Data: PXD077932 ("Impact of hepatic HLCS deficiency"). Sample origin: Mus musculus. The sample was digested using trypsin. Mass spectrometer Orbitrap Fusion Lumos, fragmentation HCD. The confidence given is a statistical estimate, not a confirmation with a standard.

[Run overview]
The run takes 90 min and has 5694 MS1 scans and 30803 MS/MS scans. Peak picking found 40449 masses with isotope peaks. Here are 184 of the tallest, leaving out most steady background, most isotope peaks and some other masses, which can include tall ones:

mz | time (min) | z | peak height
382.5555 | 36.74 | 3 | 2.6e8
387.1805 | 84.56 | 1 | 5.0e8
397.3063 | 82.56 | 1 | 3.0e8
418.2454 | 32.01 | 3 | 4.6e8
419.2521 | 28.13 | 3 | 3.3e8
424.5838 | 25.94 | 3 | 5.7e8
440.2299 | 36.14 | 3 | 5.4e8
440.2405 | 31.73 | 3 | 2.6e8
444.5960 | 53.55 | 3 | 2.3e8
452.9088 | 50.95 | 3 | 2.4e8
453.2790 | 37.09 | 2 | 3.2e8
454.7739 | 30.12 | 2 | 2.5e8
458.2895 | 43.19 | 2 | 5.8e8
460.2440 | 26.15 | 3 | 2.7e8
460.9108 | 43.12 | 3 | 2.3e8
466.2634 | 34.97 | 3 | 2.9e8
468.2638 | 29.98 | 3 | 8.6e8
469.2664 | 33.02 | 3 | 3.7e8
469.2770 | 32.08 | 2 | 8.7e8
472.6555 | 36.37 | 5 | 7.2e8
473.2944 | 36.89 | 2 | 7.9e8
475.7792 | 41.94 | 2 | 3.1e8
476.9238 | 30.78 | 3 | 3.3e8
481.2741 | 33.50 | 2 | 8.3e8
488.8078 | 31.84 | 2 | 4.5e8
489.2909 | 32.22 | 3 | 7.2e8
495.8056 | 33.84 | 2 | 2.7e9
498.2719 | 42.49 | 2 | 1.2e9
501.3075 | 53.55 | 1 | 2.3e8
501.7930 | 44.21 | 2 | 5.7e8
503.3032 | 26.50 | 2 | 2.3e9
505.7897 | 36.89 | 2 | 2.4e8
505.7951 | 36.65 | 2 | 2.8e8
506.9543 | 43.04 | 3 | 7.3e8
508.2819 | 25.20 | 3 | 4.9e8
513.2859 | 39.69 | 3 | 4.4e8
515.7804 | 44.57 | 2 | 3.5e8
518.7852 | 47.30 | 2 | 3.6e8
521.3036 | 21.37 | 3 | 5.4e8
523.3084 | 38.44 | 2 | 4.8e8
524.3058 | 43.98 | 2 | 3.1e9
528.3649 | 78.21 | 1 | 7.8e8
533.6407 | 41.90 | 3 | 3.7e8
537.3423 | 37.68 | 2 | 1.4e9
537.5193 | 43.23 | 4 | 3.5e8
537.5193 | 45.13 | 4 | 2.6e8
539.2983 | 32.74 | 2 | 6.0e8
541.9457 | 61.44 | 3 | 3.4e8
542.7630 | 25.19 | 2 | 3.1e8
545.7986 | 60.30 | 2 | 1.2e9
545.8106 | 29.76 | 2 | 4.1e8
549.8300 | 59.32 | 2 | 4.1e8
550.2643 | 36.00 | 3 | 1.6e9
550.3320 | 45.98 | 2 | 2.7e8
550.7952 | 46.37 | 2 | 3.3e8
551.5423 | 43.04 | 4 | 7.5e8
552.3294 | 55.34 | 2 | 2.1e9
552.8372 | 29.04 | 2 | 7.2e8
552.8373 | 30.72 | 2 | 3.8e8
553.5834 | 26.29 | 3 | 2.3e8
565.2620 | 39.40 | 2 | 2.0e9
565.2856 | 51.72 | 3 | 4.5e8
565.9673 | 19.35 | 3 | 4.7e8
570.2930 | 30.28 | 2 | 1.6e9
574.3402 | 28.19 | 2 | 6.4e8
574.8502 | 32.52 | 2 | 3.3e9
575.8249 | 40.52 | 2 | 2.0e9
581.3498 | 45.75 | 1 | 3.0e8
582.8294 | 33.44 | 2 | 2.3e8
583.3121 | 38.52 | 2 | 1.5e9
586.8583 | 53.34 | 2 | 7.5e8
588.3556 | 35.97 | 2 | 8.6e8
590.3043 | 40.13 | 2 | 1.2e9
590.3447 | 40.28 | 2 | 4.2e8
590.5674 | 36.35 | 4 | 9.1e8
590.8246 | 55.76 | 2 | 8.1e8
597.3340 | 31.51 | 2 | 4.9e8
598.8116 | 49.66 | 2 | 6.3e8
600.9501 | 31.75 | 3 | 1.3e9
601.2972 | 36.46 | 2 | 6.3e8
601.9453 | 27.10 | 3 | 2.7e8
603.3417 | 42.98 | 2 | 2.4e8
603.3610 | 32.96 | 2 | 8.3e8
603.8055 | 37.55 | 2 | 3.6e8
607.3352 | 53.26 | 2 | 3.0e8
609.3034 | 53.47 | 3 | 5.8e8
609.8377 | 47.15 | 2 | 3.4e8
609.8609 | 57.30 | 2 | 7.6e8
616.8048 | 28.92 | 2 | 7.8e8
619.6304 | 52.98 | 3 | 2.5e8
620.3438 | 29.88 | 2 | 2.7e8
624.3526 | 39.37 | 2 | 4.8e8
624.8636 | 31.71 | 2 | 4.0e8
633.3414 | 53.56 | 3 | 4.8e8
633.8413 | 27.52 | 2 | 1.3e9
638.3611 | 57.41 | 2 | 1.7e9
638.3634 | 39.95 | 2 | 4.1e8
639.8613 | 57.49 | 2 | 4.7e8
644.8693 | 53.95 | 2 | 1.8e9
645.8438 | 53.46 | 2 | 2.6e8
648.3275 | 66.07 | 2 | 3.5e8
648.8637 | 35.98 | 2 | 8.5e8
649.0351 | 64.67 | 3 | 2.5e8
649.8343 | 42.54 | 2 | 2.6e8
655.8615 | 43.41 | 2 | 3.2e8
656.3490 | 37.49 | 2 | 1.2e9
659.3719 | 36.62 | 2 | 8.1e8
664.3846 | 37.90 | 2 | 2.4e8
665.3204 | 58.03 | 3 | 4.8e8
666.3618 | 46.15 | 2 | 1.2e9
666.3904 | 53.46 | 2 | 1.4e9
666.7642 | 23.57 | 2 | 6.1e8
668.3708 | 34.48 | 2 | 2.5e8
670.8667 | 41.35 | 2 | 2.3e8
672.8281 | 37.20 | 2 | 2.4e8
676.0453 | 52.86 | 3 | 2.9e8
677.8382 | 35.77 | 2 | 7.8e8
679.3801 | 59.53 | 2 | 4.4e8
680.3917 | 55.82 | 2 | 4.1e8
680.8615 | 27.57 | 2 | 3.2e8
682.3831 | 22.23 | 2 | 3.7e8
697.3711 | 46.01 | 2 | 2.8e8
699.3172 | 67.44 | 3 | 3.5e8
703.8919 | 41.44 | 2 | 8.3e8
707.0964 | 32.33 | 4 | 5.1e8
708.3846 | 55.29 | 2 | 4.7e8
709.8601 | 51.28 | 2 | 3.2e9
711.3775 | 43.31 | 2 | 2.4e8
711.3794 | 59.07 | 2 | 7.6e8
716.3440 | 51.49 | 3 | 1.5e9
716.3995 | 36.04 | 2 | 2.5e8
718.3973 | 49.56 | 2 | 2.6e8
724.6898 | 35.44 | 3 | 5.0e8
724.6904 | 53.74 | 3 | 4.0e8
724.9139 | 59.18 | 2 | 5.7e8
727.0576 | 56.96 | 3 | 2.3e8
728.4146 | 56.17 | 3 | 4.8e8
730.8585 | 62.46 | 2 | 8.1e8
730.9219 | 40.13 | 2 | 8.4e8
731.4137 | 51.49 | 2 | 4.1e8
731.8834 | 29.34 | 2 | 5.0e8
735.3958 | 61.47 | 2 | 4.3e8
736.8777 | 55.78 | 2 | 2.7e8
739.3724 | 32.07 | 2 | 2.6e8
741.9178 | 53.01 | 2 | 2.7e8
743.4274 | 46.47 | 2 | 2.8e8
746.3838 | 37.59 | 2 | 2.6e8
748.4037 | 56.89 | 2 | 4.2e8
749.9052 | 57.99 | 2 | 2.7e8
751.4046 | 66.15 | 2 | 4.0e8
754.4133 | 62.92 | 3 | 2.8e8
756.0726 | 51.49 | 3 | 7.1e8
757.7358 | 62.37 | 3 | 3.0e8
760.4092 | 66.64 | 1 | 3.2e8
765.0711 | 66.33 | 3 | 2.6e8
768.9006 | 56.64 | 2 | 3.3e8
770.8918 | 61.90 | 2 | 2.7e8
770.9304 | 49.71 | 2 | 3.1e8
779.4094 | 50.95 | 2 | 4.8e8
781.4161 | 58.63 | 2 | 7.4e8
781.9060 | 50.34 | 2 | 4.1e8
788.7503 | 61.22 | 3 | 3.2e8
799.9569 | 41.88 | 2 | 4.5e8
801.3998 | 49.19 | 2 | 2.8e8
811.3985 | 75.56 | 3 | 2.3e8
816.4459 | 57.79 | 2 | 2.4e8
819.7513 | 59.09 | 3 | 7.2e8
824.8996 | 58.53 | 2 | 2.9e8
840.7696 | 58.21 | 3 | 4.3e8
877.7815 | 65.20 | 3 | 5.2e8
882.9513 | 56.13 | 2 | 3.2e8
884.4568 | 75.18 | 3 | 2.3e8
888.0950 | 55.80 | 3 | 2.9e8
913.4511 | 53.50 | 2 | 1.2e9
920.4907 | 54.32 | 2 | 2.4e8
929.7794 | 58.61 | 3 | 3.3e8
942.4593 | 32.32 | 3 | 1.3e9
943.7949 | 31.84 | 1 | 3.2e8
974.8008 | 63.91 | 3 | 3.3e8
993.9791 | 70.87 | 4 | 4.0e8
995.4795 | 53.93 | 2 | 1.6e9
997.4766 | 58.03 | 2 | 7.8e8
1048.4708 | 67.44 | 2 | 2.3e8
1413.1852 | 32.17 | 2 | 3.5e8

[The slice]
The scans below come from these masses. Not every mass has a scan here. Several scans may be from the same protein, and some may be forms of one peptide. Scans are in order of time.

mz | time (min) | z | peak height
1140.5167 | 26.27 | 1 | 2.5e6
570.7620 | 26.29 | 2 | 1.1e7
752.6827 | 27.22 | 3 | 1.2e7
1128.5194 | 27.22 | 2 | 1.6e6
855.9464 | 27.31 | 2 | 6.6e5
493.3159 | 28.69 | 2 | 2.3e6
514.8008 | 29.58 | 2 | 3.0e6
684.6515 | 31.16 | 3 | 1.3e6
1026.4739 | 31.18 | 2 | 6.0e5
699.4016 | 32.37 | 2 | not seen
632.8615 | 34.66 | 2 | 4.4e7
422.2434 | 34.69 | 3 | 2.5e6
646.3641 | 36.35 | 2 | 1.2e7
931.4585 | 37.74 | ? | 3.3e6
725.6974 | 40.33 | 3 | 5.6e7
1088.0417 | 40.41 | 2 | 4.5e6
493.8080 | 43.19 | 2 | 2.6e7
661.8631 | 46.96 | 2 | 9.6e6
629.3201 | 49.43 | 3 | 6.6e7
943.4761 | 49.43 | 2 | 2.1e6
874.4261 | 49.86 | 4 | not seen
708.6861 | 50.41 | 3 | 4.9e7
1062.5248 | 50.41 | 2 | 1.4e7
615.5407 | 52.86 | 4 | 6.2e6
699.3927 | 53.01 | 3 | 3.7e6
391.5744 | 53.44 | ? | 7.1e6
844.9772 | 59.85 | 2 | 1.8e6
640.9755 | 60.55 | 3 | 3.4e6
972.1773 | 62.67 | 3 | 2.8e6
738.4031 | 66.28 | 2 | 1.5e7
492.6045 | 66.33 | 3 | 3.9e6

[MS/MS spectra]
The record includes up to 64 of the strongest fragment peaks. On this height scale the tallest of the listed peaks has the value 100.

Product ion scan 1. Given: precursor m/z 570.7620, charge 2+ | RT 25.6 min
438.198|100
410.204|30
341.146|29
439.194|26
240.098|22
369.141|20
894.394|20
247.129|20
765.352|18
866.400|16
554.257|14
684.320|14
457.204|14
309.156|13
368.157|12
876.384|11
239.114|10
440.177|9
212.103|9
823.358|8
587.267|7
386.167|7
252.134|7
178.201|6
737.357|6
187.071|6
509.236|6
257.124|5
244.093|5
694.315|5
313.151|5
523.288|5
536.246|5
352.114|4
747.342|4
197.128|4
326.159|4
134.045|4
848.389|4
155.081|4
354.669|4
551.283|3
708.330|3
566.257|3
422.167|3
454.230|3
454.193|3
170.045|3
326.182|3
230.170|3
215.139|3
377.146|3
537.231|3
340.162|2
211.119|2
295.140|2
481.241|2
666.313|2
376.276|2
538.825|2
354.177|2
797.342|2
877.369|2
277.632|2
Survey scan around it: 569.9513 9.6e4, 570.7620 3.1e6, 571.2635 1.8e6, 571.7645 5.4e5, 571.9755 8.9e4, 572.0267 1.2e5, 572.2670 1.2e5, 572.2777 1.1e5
Candidate peptides:
  QQEAPPGGEID, probability 0.99
Ions assigned: int(PPGGE) = 438.20 | int(PGGE) = 341.15 | b_4-H2O = 439.19 | b_2-NH3 = 240.10 | b_3-NH3 = 369.14 | b_9 = 894.39 | y_2 = 247.13 | b_8 = 765.35 | a_9 = 866.40 | b_5 = 554.26 | y_7 = 684.32 | b_4 = 457.20 | int(PPGG) = 309.16 | b_3-H2O = 368.16 | b_9-H2O = 876.38 | b_2-H2O = 239.11 | b_4-NH3 = 440.18 | int(PGG) = 212.10 | y_6 = 587.27 | b_3 = 386.17 | int(PPG) = 252.13 | a_8 = 737.36 | int(GE) = 187.07 | b_2 = 257.12 | int(GGE) = 244.09 | b_5-H2O = 536.25 | b_8-H2O = 747.34 | y_1 = 134.05 | int(PG) = 155.08 | int(PPGGEI) = 551.28 | b_7 = 708.33 | int(PGGEI) = 454.23 | b_5-NH3 = 537.23 | y_7-H2O = 666.31 | b_9-NH3 = 877.37

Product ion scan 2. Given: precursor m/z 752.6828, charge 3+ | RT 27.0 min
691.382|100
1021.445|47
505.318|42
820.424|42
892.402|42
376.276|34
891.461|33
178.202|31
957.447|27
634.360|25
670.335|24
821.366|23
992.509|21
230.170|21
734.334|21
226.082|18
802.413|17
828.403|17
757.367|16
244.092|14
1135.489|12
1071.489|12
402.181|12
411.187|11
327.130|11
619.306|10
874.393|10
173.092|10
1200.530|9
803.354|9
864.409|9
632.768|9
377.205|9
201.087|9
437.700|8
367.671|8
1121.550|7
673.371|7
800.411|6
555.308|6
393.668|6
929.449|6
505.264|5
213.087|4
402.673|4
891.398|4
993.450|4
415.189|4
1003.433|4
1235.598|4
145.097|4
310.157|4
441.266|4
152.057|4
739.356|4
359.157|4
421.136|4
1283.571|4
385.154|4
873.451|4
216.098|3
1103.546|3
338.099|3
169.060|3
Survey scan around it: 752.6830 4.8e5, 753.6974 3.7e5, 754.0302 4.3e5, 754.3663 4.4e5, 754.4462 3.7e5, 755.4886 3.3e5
Candidate peptides:
  [+229.1629]-M[+15.9949]QNDSAENETAEGEEK[+229.1629], probability 0.99
Ions assigned: y_4 = 691.38 | b_7 = 1021.45 | y_2 = 505.32 | y_5 = 820.42 | b_6 = 892.40 | y_1 = 376.28 | y_6 = 891.46 | b_7-CH4SO = 957.45 | y_3 = 634.36 | b_4-CH4SO = 670.34 | b_5 = 821.37 | y_7 = 992.51 | tag ion = 230.17 | b_4 = 734.33 | int(EN-H2O) = 226.08 | y_5-H2O = 802.41 | b_6-CH4SO = 828.40 | b_5-CH4SO = 757.37 | int(EN) = 244.09 | b_8 = 1135.49 | b_8-CH4SO = 1071.49 | b_3 = 619.31 | b_6-H2O = 874.39 | int(TA) = 173.09 | b_9-CH4SO = 1200.53 | b_5-H2O = 803.35 | a_6 = 864.41 | b_1 = 377.21 | int(AE) = 201.09 | y_8 = 1121.55 | y_4-H2O = 673.37 | b_3-CH4SO = 555.31 | b_2 = 505.26 | a_7 = 993.45 | b_7-H2O = 1003.43 | y_9 = 1235.60 | int(TA-CO) = 145.10 | b_2-CH4SO = 441.27 | int(TAEG) = 359.16 | y_6-H2O = 873.45 | int(EN-CO) = 216.10 | y_8-H2O = 1103.55

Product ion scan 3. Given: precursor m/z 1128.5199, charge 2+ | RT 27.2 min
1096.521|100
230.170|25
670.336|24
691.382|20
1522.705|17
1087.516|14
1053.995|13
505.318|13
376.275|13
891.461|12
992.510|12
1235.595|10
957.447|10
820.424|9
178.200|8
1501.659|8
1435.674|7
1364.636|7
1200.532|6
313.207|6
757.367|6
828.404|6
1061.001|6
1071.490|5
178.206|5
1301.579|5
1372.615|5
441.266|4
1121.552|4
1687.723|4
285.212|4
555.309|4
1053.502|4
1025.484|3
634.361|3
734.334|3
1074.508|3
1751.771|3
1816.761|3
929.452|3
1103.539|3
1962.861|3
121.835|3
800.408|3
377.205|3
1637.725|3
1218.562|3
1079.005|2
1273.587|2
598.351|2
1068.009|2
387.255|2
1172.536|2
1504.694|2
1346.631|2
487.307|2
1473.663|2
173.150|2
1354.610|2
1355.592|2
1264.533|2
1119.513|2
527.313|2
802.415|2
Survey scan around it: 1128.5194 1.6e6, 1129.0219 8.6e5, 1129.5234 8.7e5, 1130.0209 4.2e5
Same neutral mass as scan 2, at another charge and at about the same time. Recurring here: scan 2's y_2, y_3, y_4, y_5, y_6, y_7, y_8 and y_9.
Candidate peptides:
  [+229.1629]-M[+15.9949]QNDSAENETAEGEEK[+229.1629], probability 0.99
Ions assigned: parent-CH4SO++ = 1096.52 | tag ion = 230.17 | b_4-CH4SO = 670.34 | y_4 = 691.38 | y_12 = 1522.71 | y_2 = 505.32 | y_1 = 376.28 | y_6 = 891.46 | y_7 = 992.51 | y_9 = 1235.60 | b_7-CH4SO = 957.45 | y_5 = 820.42 | b_12-CH4SO = 1501.66 | y_11 = 1435.67 | y_10 = 1364.64 | b_9-CH4SO = 1200.53 | b_5-CH4SO = 757.37 | b_6-CH4SO = 828.40 | b_8-CH4SO = 1071.49 | b_10-CH4SO = 1301.58 | b_11-CH4SO = 1372.62 | b_2-CH4SO = 441.27 | y_8 = 1121.55 | b_14-CH4SO = 1687.72 | b_3-CH4SO = 555.31 | y_3 = 634.36 | b_4 = 734.33 | y_14 = 1751.77 | b_15-CH4SO = 1816.76 | y_8-H2O = 1103.54 | b_1 = 377.21 | y_13 = 1637.73 | y_9-NH3 = 1218.56 | y_12-H2O = 1504.69 | y_10-H2O = 1346.63 | y_2-H2O = 487.31 | b_9 = 1264.53 | parent-H2O++ = 1119.51 | y_5-H2O = 802.42

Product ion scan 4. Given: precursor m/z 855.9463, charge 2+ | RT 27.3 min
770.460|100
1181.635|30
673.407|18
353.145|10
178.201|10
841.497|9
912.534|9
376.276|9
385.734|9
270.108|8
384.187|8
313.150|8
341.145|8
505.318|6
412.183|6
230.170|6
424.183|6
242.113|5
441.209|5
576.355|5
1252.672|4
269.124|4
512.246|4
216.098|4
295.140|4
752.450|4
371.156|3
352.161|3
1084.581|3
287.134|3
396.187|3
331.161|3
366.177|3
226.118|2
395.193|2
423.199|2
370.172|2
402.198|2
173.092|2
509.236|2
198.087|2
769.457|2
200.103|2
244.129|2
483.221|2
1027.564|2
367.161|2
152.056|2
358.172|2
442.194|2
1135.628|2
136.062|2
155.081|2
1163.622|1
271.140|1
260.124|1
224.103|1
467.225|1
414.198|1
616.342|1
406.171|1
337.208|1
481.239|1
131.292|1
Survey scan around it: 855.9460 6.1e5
Candidate peptides:
  QSATAAPGDAAPPAEK[+229.1629], probability 0.99
Ions assigned: y_5 = 770.46 | y_10 = 1181.64 | y_4 = 673.41 | y_6 = 841.50 | y_7 = 912.53 | y_1 = 376.28 | b_3-NH3 = 270.11 | int(APGD) = 341.15 | y_2 = 505.32 | int(PGDAA) = 412.18 | tag ion = 230.17 | int(SAT-H2O) = 242.11 | b_5-H2O = 441.21 | y_3 = 576.36 | y_11 = 1252.67 | b_3-H2O = 269.12 | b_6-H2O = 512.25 | b_2 = 216.10 | y_5-H2O = 752.45 | b_4-NH3 = 371.16 | y_9 = 1084.58 | b_3 = 287.13 | int(SATA) = 331.16 | int(APG) = 226.12 | int(PPAE) = 395.19 | b_4-H2O = 370.17 | int(AT) = 173.09 | int(PGDAAP) = 509.24 | b_2-H2O = 198.09 | int(ATA) = 244.13 | y_8 = 1027.56 | b_5-NH3 = 442.19 | int(PG) = 155.08 | y_10-H2O = 1163.62 | int(SAT) = 260.12

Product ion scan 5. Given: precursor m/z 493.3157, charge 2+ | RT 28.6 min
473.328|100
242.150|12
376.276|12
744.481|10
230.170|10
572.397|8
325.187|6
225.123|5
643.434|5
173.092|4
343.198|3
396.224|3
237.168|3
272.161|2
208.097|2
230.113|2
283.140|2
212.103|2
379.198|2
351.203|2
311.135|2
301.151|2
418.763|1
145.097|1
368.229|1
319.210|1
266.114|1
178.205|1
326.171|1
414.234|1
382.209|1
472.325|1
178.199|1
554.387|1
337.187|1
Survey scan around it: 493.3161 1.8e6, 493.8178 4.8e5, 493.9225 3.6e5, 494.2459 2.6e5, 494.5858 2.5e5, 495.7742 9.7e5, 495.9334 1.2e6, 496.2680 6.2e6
Candidate peptides:
  LQTAVPK[+229.1629], probability 0.99
Ions assigned: y_2 = 473.33 | b_2 = 242.15 | y_1 = 376.28 | y_5 = 744.48 | tag ion = 230.17 | y_3 = 572.40 | b_3-H2O = 325.19 | b_2-NH3 = 225.12 | y_4 = 643.43 | int(TA) = 173.09 | b_3 = 343.20 | b_4-H2O = 396.22 | int(TAV) = 272.16 | int(QT) = 230.11 | int(QTA-H2O) = 283.14 | int(QT-H2O) = 212.10 | int(QTA) = 301.15 | int(TA-CO) = 145.10 | b_3-NH3 = 326.17 | b_4 = 414.23 | y_3-H2O = 554.39

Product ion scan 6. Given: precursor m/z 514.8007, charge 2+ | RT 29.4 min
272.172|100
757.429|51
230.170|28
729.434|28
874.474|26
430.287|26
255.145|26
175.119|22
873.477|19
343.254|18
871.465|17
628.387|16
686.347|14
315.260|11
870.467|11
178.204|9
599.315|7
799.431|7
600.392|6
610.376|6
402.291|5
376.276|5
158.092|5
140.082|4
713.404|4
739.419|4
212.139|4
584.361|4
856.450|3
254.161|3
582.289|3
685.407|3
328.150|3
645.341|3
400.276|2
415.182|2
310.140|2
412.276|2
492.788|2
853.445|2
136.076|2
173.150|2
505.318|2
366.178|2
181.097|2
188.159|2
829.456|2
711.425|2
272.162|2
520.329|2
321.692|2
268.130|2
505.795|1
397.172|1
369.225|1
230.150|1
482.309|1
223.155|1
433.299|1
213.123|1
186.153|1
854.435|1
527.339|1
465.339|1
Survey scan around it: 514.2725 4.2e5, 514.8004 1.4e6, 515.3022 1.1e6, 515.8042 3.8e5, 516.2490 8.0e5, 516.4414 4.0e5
Candidate peptides:
  [+229.1629]-LSPTEPR, probability 0.99
Ions assigned: y_2 = 272.17 | b_5 = 757.43 | tag ion = 230.17 | a_5 = 729.43 | b_2 = 430.29 | y_2-NH3 = 255.15 | y_1 = 175.12 | b_1 = 343.25 | b_4 = 628.39 | y_6 = 686.35 | a_1 = 315.26 | y_5 = 599.32 | a_4 = 600.39 | b_4-H2O = 610.38 | a_2 = 402.29 | y_1-NH3 = 158.09 | b_5-H2O = 739.42 | y_2-H2O = 254.16 | y_5-NH3 = 582.29 | int(PTE) = 328.15 | int(SPTE) = 415.18 | int(PTE-H2O) = 310.14 | b_2-H2O = 412.28 | parent-H2O++ = 505.80 | b_3 = 527.34

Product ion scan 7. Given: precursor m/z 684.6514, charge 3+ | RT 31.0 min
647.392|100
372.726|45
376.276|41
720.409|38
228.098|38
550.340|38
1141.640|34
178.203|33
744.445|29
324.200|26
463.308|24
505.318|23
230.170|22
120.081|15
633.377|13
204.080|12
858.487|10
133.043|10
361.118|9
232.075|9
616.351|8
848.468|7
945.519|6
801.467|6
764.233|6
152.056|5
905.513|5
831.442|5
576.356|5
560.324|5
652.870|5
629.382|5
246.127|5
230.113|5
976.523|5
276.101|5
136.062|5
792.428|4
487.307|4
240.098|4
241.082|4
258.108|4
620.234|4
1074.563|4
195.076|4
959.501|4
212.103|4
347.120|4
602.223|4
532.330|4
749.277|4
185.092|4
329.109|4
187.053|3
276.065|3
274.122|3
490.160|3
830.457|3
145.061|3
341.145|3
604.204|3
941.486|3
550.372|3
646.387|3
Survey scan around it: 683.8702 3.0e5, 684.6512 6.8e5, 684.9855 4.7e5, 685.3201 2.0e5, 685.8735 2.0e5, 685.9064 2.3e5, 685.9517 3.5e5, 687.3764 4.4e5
Candidate peptides:
  SGSDC[+57.0215]LETQESGGPPSSK[+229.1629], probability 0.99
Ions assigned: y_4 = 647.39 | y_5++ = 372.73 | y_1 = 376.28 | y_3 = 550.34 | y_5 = 744.45 | y_4++ = 324.20 | y_2 = 463.31 | tag ion = 230.17 | y_7 = 858.49 | imm(C(cam)) = 133.04 | y_8 = 945.52 | y_6 = 801.47 | y_4-H2O = 629.38 | int(C[+57.0215]L-CO) = 246.13 | int(TQ) = 230.11 | int(QE-H2O) = 240.10 | int(QE) = 258.11 | b_6 = 620.23 | y_9 = 1074.56 | int(GGP) = 212.10 | b_4 = 347.12 | b_6-H2O = 602.22 | y_3-H2O = 532.33 | b_7 = 749.28 | int(PS) = 185.09 | b_4-H2O = 329.11 | int(DC[+57.0215]) = 276.07 | int(C[+57.0215]L) = 274.12 | b_2 = 145.06

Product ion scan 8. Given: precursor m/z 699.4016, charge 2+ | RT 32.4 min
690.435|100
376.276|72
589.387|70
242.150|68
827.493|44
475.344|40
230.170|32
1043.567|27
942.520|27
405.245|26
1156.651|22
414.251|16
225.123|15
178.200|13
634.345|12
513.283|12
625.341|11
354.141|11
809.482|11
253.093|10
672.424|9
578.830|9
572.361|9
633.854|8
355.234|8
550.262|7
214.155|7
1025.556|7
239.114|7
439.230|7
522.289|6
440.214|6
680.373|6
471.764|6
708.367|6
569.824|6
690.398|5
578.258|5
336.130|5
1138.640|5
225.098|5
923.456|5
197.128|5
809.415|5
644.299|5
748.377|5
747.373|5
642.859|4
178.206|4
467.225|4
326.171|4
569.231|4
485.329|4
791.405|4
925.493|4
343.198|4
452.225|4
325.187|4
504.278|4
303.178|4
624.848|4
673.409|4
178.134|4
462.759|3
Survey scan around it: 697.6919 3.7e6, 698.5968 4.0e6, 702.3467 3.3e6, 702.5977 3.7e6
Candidate peptides:
  IQLTDHTNVK[+229.1629], probability 0.99
Ions assigned: y_4 = 690.44 | y_1 = 376.28 | y_3 = 589.39 | b_2 = 242.15 | y_5 = 827.49 | y_2 = 475.34 | tag ion = 230.17 | y_7 = 1043.57 | y_6 = 942.52 | y_5-H2O++ = 405.25 | y_8 = 1156.65 | y_5++ = 414.25 | b_2-NH3 = 225.12 | y_9-NH3++ = 634.35 | y_7-H2O++ = 513.28 | int(TDH) = 354.14 | y_5-H2O = 809.48 | int(DH) = 253.09 | y_4-H2O = 672.42 | y_8++ = 578.83 | y_3-NH3 = 572.36 | y_9-H2O++ = 633.85 | b_3 = 355.23 | a_2 = 214.16 | y_7-H2O = 1025.56 | int(HT) = 239.11 | y_7++ = 522.29 | a_6 = 680.37 | y_6++ = 471.76 | b_6 = 708.37 | y_8-H2O++ = 569.82 | parent-H2O++ = 690.40 | int(TDH-H2O) = 336.13 | y_8-H2O = 1138.64 | int(DH-CO) = 225.10 | b_8 = 923.46 | b_7 = 809.42 | y_9++ = 642.86 | int(LTDH) = 467.23 | b_7-H2O = 791.41 | y_6-NH3 = 925.49 | int(QLT) = 343.20 | int(HTNV) = 452.23 | int(QLT-H2O) = 325.19 | y_4-NH3 = 673.41 | y_6-H2O++ = 462.76

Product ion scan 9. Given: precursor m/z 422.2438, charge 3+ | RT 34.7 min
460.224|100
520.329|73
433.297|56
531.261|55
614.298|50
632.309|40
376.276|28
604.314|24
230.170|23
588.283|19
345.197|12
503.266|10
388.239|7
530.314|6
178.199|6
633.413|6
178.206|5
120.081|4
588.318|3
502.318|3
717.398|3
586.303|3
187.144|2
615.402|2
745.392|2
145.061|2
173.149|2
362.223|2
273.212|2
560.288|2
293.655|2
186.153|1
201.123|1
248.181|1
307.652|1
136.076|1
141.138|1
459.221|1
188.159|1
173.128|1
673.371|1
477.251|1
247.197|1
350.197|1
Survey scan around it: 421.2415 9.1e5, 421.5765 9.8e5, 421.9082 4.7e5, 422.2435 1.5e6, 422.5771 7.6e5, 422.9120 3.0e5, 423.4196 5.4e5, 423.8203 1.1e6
Candidate peptides:
  [+229.1629]-DDATLSGK[+229.1629], probability 0.99
Ions assigned: b_2 = 460.22 | y_3 = 520.33 | y_2 = 433.30 | b_3 = 531.26 | b_4-H2O = 614.30 | b_4 = 632.31 | y_1 = 376.28 | a_4 = 604.31 | tag ion = 230.17 | b_1 = 345.20 | a_3 = 503.27 | y_4 = 633.41 | y_3-H2O = 502.32 | a_5 = 717.40 | y_4-H2O = 615.40 | b_5 = 745.39 | int(SG) = 145.06 | int(LS) = 201.12 | int(LS-CO) = 173.13

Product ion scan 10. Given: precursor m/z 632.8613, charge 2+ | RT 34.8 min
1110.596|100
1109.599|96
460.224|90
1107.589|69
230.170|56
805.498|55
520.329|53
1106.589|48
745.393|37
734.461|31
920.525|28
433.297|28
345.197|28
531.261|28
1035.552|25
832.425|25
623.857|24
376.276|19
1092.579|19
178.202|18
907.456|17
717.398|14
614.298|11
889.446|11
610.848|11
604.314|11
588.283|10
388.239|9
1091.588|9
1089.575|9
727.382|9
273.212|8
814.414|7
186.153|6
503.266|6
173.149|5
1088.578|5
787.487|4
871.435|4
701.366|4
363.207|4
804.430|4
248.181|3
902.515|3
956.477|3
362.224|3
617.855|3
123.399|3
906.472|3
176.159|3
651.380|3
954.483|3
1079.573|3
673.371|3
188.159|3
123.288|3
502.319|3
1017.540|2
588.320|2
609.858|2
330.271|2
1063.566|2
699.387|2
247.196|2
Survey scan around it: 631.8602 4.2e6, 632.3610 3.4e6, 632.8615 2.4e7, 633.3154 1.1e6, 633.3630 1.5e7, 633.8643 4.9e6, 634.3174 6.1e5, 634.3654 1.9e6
Same neutral mass as scan 9, in a different charge state and at about the same time. Recurring here: scan 9's b_1, b_2, b_3, b_5, y_1, y_2 and y_3.
Candidate peptides:
  [+229.1629]-DDATLSGK[+229.1629], probability 0.99
Ions assigned: b_2 = 460.22 | tag ion = 230.17 | y_6 = 805.50 | y_3 = 520.33 | b_5 = 745.39 | y_5 = 734.46 | y_7 = 920.53 | y_2 = 433.30 | b_1 = 345.20 | b_3 = 531.26 | b_6 = 832.43 | parent-H2O++ = 623.86 | y_1 = 376.28 | a_5 = 717.40 | b_4-H2O = 614.30 | b_7 = 889.45 | b_5-H2O = 727.38 | b_6-H2O = 814.41 | a_3 = 503.27 | y_6-H2O = 787.49 | b_7-H2O = 871.44 | a_6 = 804.43 | y_7-H2O = 902.52 | y_3-H2O = 502.32

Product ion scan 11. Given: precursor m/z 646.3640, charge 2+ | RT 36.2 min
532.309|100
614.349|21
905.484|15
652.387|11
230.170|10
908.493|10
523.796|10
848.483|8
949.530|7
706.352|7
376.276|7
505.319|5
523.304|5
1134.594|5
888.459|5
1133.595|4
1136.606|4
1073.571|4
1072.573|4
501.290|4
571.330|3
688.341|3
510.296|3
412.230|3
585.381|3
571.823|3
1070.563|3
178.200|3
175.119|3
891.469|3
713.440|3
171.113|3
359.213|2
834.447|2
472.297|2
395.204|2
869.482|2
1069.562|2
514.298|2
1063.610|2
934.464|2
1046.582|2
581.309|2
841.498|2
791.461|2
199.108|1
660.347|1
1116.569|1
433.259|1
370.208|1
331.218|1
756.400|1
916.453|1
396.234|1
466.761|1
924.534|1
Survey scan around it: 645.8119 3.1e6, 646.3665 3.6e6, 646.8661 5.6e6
Candidate peptides:
  LDPTGRFEK[+229.1629], probability 0.98
Ions assigned: y_7++ = 532.31 | y_3 = 652.39 | tag ion = 230.17 | y_7-NH3++ = 523.80 | y_5-NH3 = 848.48 | y_6-NH3 = 949.53 | y_1 = 376.28 | y_2 = 505.32 | y_7-H2O++ = 523.30 | a_8 = 888.46 | int(PTGRFE) = 688.34 | int(PTGR) = 412.23 | int(PT-CO) = 171.11 | y_7 = 1063.61 | y_7-NH3 = 1046.58 | y_8-NH3++ = 581.31 | y_4-NH3 = 791.46 | int(PT) = 199.11 | y_5++ = 433.26 | b_8 = 916.45 | y_4-NH3++ = 396.23

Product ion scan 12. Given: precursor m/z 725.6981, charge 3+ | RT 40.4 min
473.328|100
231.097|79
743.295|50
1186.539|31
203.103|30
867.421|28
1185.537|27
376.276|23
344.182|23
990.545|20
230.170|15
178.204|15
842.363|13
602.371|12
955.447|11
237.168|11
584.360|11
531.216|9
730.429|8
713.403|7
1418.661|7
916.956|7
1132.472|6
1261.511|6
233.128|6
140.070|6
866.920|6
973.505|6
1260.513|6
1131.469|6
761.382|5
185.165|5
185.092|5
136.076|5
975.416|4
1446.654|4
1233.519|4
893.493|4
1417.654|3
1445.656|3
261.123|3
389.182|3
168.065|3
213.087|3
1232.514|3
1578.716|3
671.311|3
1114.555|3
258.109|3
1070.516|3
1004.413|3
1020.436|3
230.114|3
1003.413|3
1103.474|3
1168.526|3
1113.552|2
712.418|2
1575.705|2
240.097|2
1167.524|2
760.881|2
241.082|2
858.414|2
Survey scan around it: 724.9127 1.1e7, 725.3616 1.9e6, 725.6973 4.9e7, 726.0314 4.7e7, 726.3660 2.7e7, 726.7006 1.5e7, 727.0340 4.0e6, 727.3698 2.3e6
Candidate peptides:
  TEIVPDRDGSDPYQEPK[+229.1629], probability 0.99
Ions assigned: y_2 = 473.33 | b_2 = 231.10 | b_11 13C = 1186.54 | a_2 = 203.10 | b_11 = 1185.54 | y_1 = 376.28 | b_3 = 344.18 | y_6 = 990.55 | tag ion = 230.17 | y_3 = 602.37 | y_2++ = 237.17 | y_3-H2O = 584.36 | y_4 = 730.43 | y_4-NH3 = 713.40 | int(PY-CO) = 233.13 | y_13++ = 866.92 | imm(Y) = 136.08 | b_13 13C = 1446.65 | y_5 = 893.49 | a_13 = 1417.65 | b_13 = 1445.66 | int(PY) = 261.12 | int(PYQ) = 389.18 | b_2-H2O = 213.09 | int(QE) = 258.11 | b_10 = 1070.52 | int(QE-CO) = 230.11 | b_11-H2O 13C = 1168.53 | y_4-H2O = 712.42 | int(QE-H2O) = 240.10 | b_11-H2O = 1167.52 | y_11++ = 760.88 | y_13-NH3++ = 858.41

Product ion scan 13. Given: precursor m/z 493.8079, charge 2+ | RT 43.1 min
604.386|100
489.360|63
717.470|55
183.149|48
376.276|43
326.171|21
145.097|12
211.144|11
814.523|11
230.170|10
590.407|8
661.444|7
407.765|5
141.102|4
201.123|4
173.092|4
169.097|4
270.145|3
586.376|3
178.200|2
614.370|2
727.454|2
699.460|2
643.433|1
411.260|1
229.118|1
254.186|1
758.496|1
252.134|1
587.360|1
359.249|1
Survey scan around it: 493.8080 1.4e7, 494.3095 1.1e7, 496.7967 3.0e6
Candidate peptides:
  DIPATLK[+229.1629], probability 0.99
Ions assigned: y_2 = 489.36 | y_1 = 376.28 | b_3 = 326.17 | tag ion = 230.17 | y_3 = 590.41 | y_4 = 661.44 | a_2 = 201.12 | int(PAT) = 270.15 | y_4-H2O = 643.43 | b_2 = 229.12 | y_5 = 758.50 | int(PAT-H2O) = 252.13 | y_1-NH3 = 359.25

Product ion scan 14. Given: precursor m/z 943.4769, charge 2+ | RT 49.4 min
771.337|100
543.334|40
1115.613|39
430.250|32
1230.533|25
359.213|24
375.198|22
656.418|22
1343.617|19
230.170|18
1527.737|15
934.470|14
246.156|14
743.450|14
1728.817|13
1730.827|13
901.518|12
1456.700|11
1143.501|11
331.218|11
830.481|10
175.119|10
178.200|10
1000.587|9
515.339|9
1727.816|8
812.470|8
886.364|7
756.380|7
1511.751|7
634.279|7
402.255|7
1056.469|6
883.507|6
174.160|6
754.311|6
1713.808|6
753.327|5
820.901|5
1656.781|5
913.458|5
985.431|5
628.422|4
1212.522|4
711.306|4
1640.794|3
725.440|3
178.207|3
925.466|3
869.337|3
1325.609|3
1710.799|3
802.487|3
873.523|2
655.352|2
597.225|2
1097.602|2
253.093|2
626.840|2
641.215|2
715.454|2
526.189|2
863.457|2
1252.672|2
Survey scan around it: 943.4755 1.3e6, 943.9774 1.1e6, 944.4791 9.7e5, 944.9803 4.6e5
Candidate peptides:
  [+229.1629]-EALLSSAVDHGSDEAR, probability 0.99
Ions assigned: y_7 = 771.34 | b_3 = 543.33 | b_9 = 1115.61 | b_2 = 430.25 | y_12 = 1230.53 | b_1 = 359.21 | y_3 = 375.20 | b_4 = 656.42 | y_13 = 1343.62 | tag ion = 230.17 | y_15 = 1527.74 | parent-H2O++ = 934.47 | y_2 = 246.16 | b_5 = 743.45 | b_7 = 901.52 | y_14 = 1456.70 | y_11 = 1143.50 | a_1 = 331.22 | b_6 = 830.48 | y_1 = 175.12 | b_8 = 1000.59 | a_3 = 515.34 | b_6-H2O = 812.47 | y_8 = 886.36 | b_13++ = 756.38 | b_13 = 1511.75 | y_6 = 634.28 | a_2 = 402.26 | y_10 = 1056.47 | b_7-H2O = 883.51 | y_7-NH3 = 754.31 | y_7-H2O = 753.33 | b_14++ = 820.90 | y_9 = 985.43 | a_4 = 628.42 | y_12-H2O = 1212.52 | b_14 = 1640.79 | b_5-H2O = 725.44 | y_8-NH3 = 869.34 | y_13-H2O = 1325.61 | a_6 = 802.49 | a_7 = 873.52 | b_11++ = 655.35 | b_9-H2O = 1097.60 | int(DH) = 253.09 | b_10++ = 626.84 | a_5 = 715.45 | b_10 = 1252.67

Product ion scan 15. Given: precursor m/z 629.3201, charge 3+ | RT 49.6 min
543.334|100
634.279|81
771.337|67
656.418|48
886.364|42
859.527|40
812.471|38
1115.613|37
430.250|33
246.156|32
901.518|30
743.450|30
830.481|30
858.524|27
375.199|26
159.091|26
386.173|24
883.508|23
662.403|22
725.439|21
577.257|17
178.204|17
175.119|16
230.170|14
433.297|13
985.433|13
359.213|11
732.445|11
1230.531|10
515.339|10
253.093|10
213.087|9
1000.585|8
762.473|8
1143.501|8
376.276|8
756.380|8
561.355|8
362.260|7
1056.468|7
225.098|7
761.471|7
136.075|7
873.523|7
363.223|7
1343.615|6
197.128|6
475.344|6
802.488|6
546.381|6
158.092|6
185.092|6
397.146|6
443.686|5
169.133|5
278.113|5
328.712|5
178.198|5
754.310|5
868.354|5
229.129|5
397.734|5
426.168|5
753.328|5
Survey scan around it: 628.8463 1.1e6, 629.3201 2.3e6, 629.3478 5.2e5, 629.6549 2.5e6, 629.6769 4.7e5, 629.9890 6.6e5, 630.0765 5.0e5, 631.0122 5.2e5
The same neutral mass as scan 14, at another charge and at about the same time. The peaks in common include that scan's y_6, y_7, y_8, y_9, y_10, y_11, y_12 and y_13.
Candidate peptides:
  [+229.1629]-EALLSSAVDHGSDEAR, probability 0.99
Ions assigned: b_3 = 543.33 | y_6 = 634.28 | y_7 = 771.34 | b_4 = 656.42 | y_8 = 886.36 | b_6-H2O = 812.47 | b_9 = 1115.61 | b_2 = 430.25 | y_2 = 246.16 | b_7 = 901.52 | b_5 = 743.45 | b_6 = 830.48 | y_3 = 375.20 | y_7++ = 386.17 | b_7-H2O = 883.51 | b_5-H2O = 725.44 | y_5 = 577.26 | y_1 = 175.12 | tag ion = 230.17 | y_9 = 985.43 | b_1 = 359.21 | y_12 = 1230.53 | a_3 = 515.34 | int(DH) = 253.09 | b_8 = 1000.59 | y_11 = 1143.50 | b_13++ = 756.38 | y_10 = 1056.47 | int(DH-CO) = 225.10 | a_7 = 873.52 | y_13 = 1343.62 | a_6 = 802.49 | y_1-NH3 = 158.09 | int(DHGS) = 397.15 | y_8++ = 443.69 | y_7-NH3 = 754.31 | y_8-H2O = 868.35 | y_2-NH3 = 229.13 | y_7-H2O = 753.33

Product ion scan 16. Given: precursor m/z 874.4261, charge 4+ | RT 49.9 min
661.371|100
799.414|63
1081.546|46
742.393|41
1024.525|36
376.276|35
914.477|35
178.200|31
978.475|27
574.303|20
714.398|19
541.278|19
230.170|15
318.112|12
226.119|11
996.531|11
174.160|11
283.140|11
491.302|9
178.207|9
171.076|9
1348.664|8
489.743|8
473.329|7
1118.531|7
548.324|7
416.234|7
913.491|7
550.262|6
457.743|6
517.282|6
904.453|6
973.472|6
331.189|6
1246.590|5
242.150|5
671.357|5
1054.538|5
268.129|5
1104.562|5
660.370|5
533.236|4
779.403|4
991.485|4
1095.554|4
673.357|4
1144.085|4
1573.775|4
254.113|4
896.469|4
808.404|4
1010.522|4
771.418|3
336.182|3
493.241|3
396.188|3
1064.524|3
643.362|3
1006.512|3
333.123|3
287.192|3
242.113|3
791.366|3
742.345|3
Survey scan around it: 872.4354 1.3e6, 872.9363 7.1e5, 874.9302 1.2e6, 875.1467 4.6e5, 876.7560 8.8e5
Candidate peptides:
  [+229.1629]-GETGPAGPQGP[+15.9949]PGPQGPSGLSIQGM[+15.9949]P[+15.9949]GM[+15.9949]P[+15.9949]GDK[+229.1629], probability 0.60
  [+229.1629]-GETGPAGPQGPP[+15.9949]GPQGP[+15.9949]SGLSIQGMP[+15.9949]GM[+15.9949]P[+15.9949]GDK[+229.1629], probability 0.10
These differ only in where the modification sits.
Ions assigned, assuming the first: y_4 = 661.37 | b_7 = 799.41 | b_10 = 1081.55 | b_6 = 742.39 | b_9 = 1024.53 | y_1 = 376.28 | y_7-CH4SO = 914.48 | y_7 = 978.48 | b_4 = 574.30 | a_6 = 714.40 | tag ion = 230.17 | int(GM[+15.9949]P[+15.9949]) = 318.11 | int(PQ) = 226.12 | a_9 = 996.53 | int(GPQ) = 283.14 | y_2 = 491.30 | int(GP[+15.9949]) = 171.08 | b_13 = 1348.66 | y_7++ = 489.74 | y_9-CH4SO = 1118.53 | y_3 = 548.32 | b_2 = 416.23 | int(PQGP[+15.9949]PG) = 550.26 | y_7-CH4SO++ = 457.74 | b_3 = 517.28 | y_4++ = 331.19 | y_10-CH4SO = 1246.59 | int(IQ) = 242.15 | b_5 = 671.36 | int(GP[+15.9949]P) = 268.13 | b_15 = 1573.78 | b_8 = 896.47 | y_5 = 808.40 | a_7 = 771.42 | int(PQGP[+15.9949]P) = 493.24 | int(PQGP[+15.9949]) = 396.19 | b_10-NH3 = 1064.52 | y_4-H2O = 643.36 | b_9-H2O = 1006.51 | int(QGM[+15.9949]) = 333.12 | b_1 = 287.19 | int(GPS) = 242.11

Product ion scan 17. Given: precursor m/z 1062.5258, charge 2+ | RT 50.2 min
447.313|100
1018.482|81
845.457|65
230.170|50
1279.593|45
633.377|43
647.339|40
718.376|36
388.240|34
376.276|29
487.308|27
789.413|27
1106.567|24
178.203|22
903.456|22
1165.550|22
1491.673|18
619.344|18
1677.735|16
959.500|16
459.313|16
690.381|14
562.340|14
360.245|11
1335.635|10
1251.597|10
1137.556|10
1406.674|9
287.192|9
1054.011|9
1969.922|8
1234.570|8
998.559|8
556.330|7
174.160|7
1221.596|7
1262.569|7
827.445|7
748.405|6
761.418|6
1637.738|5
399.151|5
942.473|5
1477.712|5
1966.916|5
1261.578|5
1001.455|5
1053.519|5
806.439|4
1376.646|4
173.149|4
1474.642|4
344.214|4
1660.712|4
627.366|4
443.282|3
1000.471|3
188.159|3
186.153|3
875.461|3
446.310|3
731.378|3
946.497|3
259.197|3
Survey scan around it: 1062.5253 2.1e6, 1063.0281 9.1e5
Candidate peptides:
  [+229.1629]-GTVC[+57.0215]AANDFNPDADAK[+229.1629], probability 0.99
Ions assigned: y_2 = 447.31 | b_8 = 1018.48 | y_6 = 845.46 | tag ion = 230.17 | b_10 = 1279.59 | y_4 = 633.38 | b_4 = 647.34 | b_5 = 718.38 | b_2 = 388.24 | y_1 = 376.28 | b_3 = 487.31 | b_6 = 789.41 | y_8 = 1106.57 | b_7 = 903.46 | b_9 = 1165.55 | b_12 = 1491.67 | a_4 = 619.34 | b_14 = 1677.74 | y_7 = 959.50 | a_3 = 459.31 | a_5 = 690.38 | y_3 = 562.34 | a_2 = 360.25 | y_10 = 1335.64 | a_10 = 1251.60 | a_9 = 1137.56 | y_11 = 1406.67 | b_1 = 287.19 | parent-NH3++ = 1054.01 | y_9 = 1221.60 | b_10-NH3 = 1262.57 | y_6-H2O = 827.45 | y_5 = 748.41 | a_6 = 761.42 | y_13 = 1637.74 | int(PDAD) = 399.15 | y_7-NH3 = 942.47 | y_12 = 1477.71 | b_10-H2O = 1261.58 | b_8-NH3 = 1001.46 | parent-H2O++ = 1053.52 | b_11 = 1376.65 | b_12-NH3 = 1474.64 | b_14-NH3 = 1660.71 | b_8-H2O = 1000.47 | a_7 = 875.46 | y_5-NH3 = 731.38 | a_1 = 259.20

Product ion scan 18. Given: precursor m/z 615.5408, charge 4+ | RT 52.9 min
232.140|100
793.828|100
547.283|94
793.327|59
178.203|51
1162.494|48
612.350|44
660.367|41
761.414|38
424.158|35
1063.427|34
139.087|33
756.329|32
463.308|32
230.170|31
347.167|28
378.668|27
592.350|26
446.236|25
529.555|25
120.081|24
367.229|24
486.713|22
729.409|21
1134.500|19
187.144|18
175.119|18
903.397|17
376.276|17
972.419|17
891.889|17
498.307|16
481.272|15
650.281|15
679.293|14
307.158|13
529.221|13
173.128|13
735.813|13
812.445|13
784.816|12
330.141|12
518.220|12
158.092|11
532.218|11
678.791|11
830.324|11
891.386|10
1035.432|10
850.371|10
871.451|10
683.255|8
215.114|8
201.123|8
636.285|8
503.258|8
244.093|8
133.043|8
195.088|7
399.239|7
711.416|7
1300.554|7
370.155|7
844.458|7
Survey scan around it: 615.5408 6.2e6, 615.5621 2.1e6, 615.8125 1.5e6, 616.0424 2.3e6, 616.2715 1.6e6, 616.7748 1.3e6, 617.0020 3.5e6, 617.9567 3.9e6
Candidate peptides:
  [+229.1629]-HNC[+57.0215]DFC[+57.0215]VHGNDITLTVDGR, probability 0.99
Ions assigned: y_2 = 232.14 | b_11++ 13C = 793.83 | y_5 = 547.28 | b_11++ = 793.33 | b_7 = 1162.49 | y_6 = 660.37 | y_7 = 761.41 | int(HGND) = 424.16 | b_6 = 1063.43 | b_4 = 756.33 | tag ion = 230.17 | y_3 = 347.17 | b_4++ = 378.67 | y_4 = 446.24 | b_11+++ 13C = 529.56 | imm(F) = 120.08 | b_1 = 367.23 | b_18-NH3++ = 1134.50 | y_1 = 175.12 | b_5 = 903.40 | b_13-H2O++ 13C = 891.89 | b_2 = 481.27 | b_8++ = 650.28 | b_9++ 13C = 679.29 | b_11+++ = 529.22 | int(TV-CO) = 173.13 | b_10++ = 735.81 | b_11-NH3++ = 784.82 | y_3-NH3 = 330.14 | y_1-NH3 = 158.09 | b_6++ = 532.22 | b_9++ = 678.79 | b_13-H2O++ = 891.39 | a_6 = 1035.43 | y_2-NH3 = 215.11 | int(TV) = 201.12 | imm(C(cam)) = 133.04 | int(HG) = 195.09 | b_4-NH3++ = 370.16

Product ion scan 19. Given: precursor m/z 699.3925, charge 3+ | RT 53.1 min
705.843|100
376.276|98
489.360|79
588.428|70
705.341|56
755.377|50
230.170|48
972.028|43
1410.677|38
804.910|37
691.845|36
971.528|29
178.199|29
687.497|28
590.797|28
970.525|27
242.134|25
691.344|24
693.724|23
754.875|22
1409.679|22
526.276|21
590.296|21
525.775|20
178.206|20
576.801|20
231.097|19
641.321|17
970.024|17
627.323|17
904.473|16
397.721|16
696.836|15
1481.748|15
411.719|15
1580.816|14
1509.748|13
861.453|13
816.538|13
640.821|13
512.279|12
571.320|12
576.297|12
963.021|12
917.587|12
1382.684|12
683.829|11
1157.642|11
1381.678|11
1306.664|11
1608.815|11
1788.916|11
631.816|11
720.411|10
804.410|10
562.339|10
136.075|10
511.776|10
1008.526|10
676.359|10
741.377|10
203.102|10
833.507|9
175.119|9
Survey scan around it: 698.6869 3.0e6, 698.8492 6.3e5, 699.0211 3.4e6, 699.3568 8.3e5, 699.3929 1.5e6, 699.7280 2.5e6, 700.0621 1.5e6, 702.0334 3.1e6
Candidate peptides:
  [+229.1629]-SGRYEVEETEVVIK[+229.1629], probability 0.99
Ions assigned: y_1 = 376.28 | y_2 = 489.36 | y_3 = 588.43 | b_10++ = 705.34 | tag ion = 230.17 | y_4 = 687.50 | b_8++ 13C = 590.80 | parent-NH3+++ = 693.72 | b_11++ = 754.88 | b_10 = 1409.68 | b_7++ 13C = 526.28 | b_8++ = 590.30 | b_7++ = 525.78 | b_9++ 13C = 641.32 | b_6-NH3 = 904.47 | b_5++ = 411.72 | y_5 = 816.54 | b_9++ = 640.82 | y_6 = 917.59 | a_10 13C = 1382.68 | a_10 = 1381.68 | b_9-H2O++ = 631.82 | b_12++ = 804.41 | imm(Y) = 136.08 | b_4-NH3 = 676.36

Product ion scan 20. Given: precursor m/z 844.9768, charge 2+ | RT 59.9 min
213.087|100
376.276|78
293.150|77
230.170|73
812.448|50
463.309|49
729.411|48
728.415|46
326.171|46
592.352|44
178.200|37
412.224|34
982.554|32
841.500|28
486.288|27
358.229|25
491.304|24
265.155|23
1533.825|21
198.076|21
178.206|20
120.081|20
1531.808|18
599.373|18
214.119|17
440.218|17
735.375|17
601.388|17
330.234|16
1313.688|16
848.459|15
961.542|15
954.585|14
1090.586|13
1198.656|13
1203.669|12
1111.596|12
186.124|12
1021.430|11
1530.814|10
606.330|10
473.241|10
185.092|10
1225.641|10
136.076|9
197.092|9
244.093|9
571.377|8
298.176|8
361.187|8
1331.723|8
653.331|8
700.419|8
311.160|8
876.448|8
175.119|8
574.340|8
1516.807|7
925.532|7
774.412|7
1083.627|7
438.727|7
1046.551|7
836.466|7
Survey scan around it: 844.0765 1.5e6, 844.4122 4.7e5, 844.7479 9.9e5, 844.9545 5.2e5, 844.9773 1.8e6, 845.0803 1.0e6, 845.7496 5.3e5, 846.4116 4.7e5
Candidate peptides:
  [+229.1629]-QQLELLEDDK[+229.1629], probability 0.99
Ions assigned: y_1 = 376.28 | tag ion = 230.17 | b_4 = 728.42 | b_5 = 841.50 | b_2 = 486.29 | b_1 = 358.23 | y_2 = 491.30 | b_3 = 599.37 | y_4 = 735.38 | a_1 = 330.23 | b_9 = 1313.69 | y_5 = 848.46 | y_6 = 961.54 | b_6 = 954.59 | y_7 = 1090.59 | b_8 = 1198.66 | y_8 = 1203.67 | y_3 = 606.33 | a_3 = 571.38 | y_9 = 1331.72 | a_4 = 700.42 | b_7 = 1083.63 | parent-NH3++ = 836.47

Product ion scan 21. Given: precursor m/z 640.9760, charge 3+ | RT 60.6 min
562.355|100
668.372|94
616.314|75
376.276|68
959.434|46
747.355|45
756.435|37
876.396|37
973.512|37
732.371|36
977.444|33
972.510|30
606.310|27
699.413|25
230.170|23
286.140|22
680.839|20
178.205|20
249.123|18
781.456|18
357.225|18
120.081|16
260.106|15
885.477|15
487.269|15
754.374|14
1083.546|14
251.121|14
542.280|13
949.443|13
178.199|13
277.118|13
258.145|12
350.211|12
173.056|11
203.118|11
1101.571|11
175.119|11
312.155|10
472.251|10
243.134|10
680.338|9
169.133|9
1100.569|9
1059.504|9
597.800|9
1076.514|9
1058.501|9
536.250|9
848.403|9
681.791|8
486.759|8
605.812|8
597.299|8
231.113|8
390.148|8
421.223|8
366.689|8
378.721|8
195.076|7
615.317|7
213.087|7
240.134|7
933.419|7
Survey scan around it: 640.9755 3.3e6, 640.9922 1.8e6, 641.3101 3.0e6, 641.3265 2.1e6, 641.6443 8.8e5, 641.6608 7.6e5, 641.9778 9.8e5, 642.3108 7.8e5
Candidate peptides:
  DGLEFMQQSEGHWK[+229.1629], probability 0.99
Ions assigned: y_2 = 562.36 | y_1 = 376.28 | y_4 = 756.44 | y_6 13C = 973.51 | y_6 = 972.51 | y_8-NH3++ = 606.31 | y_3 = 699.41 | tag ion = 230.17 | b_3 = 286.14 | imm(F) = 120.08 | y_5 = 885.48 | y_7-NH3 = 1083.55 | y_7-NH3++ = 542.28 | a_3 = 258.15 | y_3++ = 350.21 | b_2 = 173.06 | y_7 13C = 1101.57 | y_9++ = 680.34 | y_7 = 1100.57 | y_6++ = 486.76 | y_8-H2O++ = 605.81 | y_4++ = 378.72

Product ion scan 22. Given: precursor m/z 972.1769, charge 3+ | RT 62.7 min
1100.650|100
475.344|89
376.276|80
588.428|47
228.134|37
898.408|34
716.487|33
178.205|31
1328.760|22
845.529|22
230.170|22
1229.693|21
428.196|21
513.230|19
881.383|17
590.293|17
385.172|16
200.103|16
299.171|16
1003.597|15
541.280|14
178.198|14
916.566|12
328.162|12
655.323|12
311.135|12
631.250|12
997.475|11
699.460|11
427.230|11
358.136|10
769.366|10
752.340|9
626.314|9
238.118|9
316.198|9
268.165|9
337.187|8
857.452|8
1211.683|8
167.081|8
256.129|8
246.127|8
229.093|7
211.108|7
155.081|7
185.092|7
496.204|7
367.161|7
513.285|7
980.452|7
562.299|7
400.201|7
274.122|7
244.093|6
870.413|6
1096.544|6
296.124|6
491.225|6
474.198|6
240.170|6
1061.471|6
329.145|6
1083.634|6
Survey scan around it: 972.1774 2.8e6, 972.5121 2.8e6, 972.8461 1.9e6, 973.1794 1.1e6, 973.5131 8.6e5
Candidate peptides:
  VQAQYPGIC[+57.0215]INNEVVEPSAEQIVK[+229.1629], probability 0.99
Ions assigned: y_8 = 1100.65 | y_2 = 475.34 | y_1 = 376.28 | y_3 = 588.43 | b_2 = 228.13 | y_4 = 716.49 | y_10 = 1328.76 | y_5 = 845.53 | tag ion = 230.17 | y_9 = 1229.69 | int(PGIC[+57.0215]) = 428.20 | int(PSAEQ) = 513.23 | b_5 = 590.29 | int(EPSA) = 385.17 | int(QA) = 200.10 | b_3 = 299.17 | y_7 = 1003.60 | int(PGIC[+57.0215]I) = 541.28 | y_6 = 916.57 | int(QAQ) = 328.16 | int(PGIC[+57.0215]IN) = 655.32 | int(AEQ-H2O) = 311.14 | y_4-NH3 = 699.46 | b_4 = 427.23 | int(NNE) = 358.14 | int(PSAEQI) = 626.31 | int(PSA-H2O) = 238.12 | int(PGI) = 268.17 | b_8 = 857.45 | y_9-H2O = 1211.68 | int(PS-H2O) = 167.08 | int(PSA) = 256.13 | int(IC[+57.0215]-CO) = 246.13 | int(NN) = 229.09 | b_2-NH3 = 211.11 | int(PG) = 155.08 | int(PS) = 185.09 | a_5 = 562.30 | int(IC[+57.0215]) = 274.12 | int(NE) = 244.09 | int(QAQY) = 491.23 | int(AEQ) = 329.15 | y_8-NH3 = 1083.63

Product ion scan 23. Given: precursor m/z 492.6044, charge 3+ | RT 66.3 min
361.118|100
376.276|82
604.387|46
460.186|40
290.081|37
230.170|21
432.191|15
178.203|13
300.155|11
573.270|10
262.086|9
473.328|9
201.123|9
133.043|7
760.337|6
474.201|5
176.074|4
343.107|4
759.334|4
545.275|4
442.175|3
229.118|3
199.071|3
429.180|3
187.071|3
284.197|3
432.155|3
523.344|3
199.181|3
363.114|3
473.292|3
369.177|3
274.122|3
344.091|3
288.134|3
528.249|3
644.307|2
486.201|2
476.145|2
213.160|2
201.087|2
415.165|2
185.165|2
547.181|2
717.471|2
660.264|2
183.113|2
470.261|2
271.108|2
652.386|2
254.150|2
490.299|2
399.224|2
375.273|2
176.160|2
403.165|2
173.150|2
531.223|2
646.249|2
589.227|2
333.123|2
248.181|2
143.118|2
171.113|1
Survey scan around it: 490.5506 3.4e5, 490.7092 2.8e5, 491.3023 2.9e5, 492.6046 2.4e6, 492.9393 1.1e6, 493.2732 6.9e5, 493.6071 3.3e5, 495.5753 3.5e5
Candidate peptides:
  C[+57.0215]EAVIADILDK[+229.1629], probability 0.99
Ions assigned: b_3 = 361.12 | y_1 = 376.28 | y_3 = 604.39 | b_4 = 460.19 | b_2 = 290.08 | tag ion = 230.17 | a_4 = 432.19 | int(EAV) = 300.16 | b_5 = 573.27 | a_2 = 262.09 | int(DI-CO) = 201.12 | a_1 = 133.04 | b_3-H2O = 343.11 | b_7 = 759.33 | a_5 = 545.28 | b_4-H2O = 442.18 | int(DI) = 229.12 | int(AD) = 187.07 | int(AVI) = 284.20 | y_2-H2O = 473.29 | b_6 = 644.31 | int(VI) = 213.16 | int(EA) = 201.09 | int(VI-CO) = 185.17 | y_4 = 717.47 | int(VIAD) = 399.22 | a_3 = 333.12 | int(AV-CO) = 143.12 | int(AV) = 171.11

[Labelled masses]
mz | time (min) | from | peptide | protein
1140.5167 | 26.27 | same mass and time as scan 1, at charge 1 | QQEAPPGGEID | Pcyt2
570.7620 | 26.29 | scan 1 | QQEAPPGGEID | Pcyt2
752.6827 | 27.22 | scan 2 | [+229.1629]-M[+15.9949]QNDSAENETAEGEEK[+229.1629] | Cald1
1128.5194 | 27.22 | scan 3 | [+229.1629]-M[+15.9949]QNDSAENETAEGEEK[+229.1629] | Cald1
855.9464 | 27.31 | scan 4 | QSATAAPGDAAPPAEK[+229.1629] | Ppp1r10
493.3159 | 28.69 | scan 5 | LQTAVPK[+229.1629] | Cald1
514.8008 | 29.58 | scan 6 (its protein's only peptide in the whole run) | [+229.1629]-LSPTEPR | Scamp3 (rests on one peptide)
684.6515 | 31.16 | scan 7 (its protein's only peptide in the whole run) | SGSDC[+57.0215]LETQESGGPPSSK[+229.1629] | Ppp4r2 (rests on one peptide)
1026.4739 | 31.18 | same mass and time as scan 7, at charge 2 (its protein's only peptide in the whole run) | SGSDC[+57.0215]LETQESGGPPSSK[+229.1629] | Ppp4r2 (rests on one peptide)
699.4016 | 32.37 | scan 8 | IQLTDHTNVK[+229.1629] | Dpp4
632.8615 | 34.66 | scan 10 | [+229.1629]-DDATLSGK[+229.1629] | Pdap1
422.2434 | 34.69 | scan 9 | [+229.1629]-DDATLSGK[+229.1629] | Pdap1
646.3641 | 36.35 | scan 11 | LDPTGRFEK[+229.1629] | Decr1
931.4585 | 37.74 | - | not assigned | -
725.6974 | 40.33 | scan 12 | TEIVPDRDGSDPYQEPK[+229.1629] | Pcyt2
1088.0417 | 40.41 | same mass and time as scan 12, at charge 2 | TEIVPDRDGSDPYQEPK[+229.1629] | Pcyt2
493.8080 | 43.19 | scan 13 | DIPATLK[+229.1629] | Hnmt
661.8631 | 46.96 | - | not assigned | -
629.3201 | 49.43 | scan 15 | [+229.1629]-EALLSSAVDHGSDEAR | Cct2
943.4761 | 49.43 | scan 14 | [+229.1629]-EALLSSAVDHGSDEAR | Cct2
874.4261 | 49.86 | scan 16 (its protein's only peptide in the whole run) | [+229.1629]-GETGPAGPQGP[+15.9949]PGPQGPSGLSIQGM[+15.9949]P[+15.9949]GM[+15.9949]P[+15.9949]GDK[+229.1629] (uncertain) | Col14a1, if the peptide is right (rests on one peptide)
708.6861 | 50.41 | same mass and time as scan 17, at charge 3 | [+229.1629]-GTVC[+57.0215]AANDFNPDADAK[+229.1629] | Anxa6
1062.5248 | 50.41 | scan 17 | [+229.1629]-GTVC[+57.0215]AANDFNPDADAK[+229.1629] | Anxa6
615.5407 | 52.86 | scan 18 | [+229.1629]-HNC[+57.0215]DFC[+57.0215]VHGNDITLTVDGR | Pcyt2
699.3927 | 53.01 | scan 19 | [+229.1629]-SGRYEVEETEVVIK[+229.1629] | Cald1
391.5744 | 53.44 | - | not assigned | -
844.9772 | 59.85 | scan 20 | [+229.1629]-QQLELLEDDK[+229.1629] | Shtn1
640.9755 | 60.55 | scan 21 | DGLEFMQQSEGHWK[+229.1629] | Ttc38
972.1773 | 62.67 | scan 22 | VQAQYPGIC[+57.0215]INNEVVEPSAEQIVK[+229.1629] | Hnmt
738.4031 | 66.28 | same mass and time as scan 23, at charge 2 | C[+57.0215]EAVIADILDK[+229.1629] | Hsd17b4
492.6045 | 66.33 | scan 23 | C[+57.0215]EAVIADILDK[+229.1629] | Hsd17b4

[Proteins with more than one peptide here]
- Scans 1, 12 and 18: 3 peptides of Ethanolamine-phosphate cytidylyltransferase (Pcyt2, Q922E4). These scans cover residues 105-123, 328-344 and 394-404 of its 404 residues.
- Scans 2, 3, 5 and 19: 3 peptides of Caldesmon 1 (Cald1, E9QA15). These scans cover residues 137-152, 157-170 and 405-411 of its 768 residues.
- Scans 13 and 22: 2 peptides of Histamine N-methyltransferase (Hnmt, Q91VF2). These scans cover residues 74-97 and 151-157 of its 295 residues.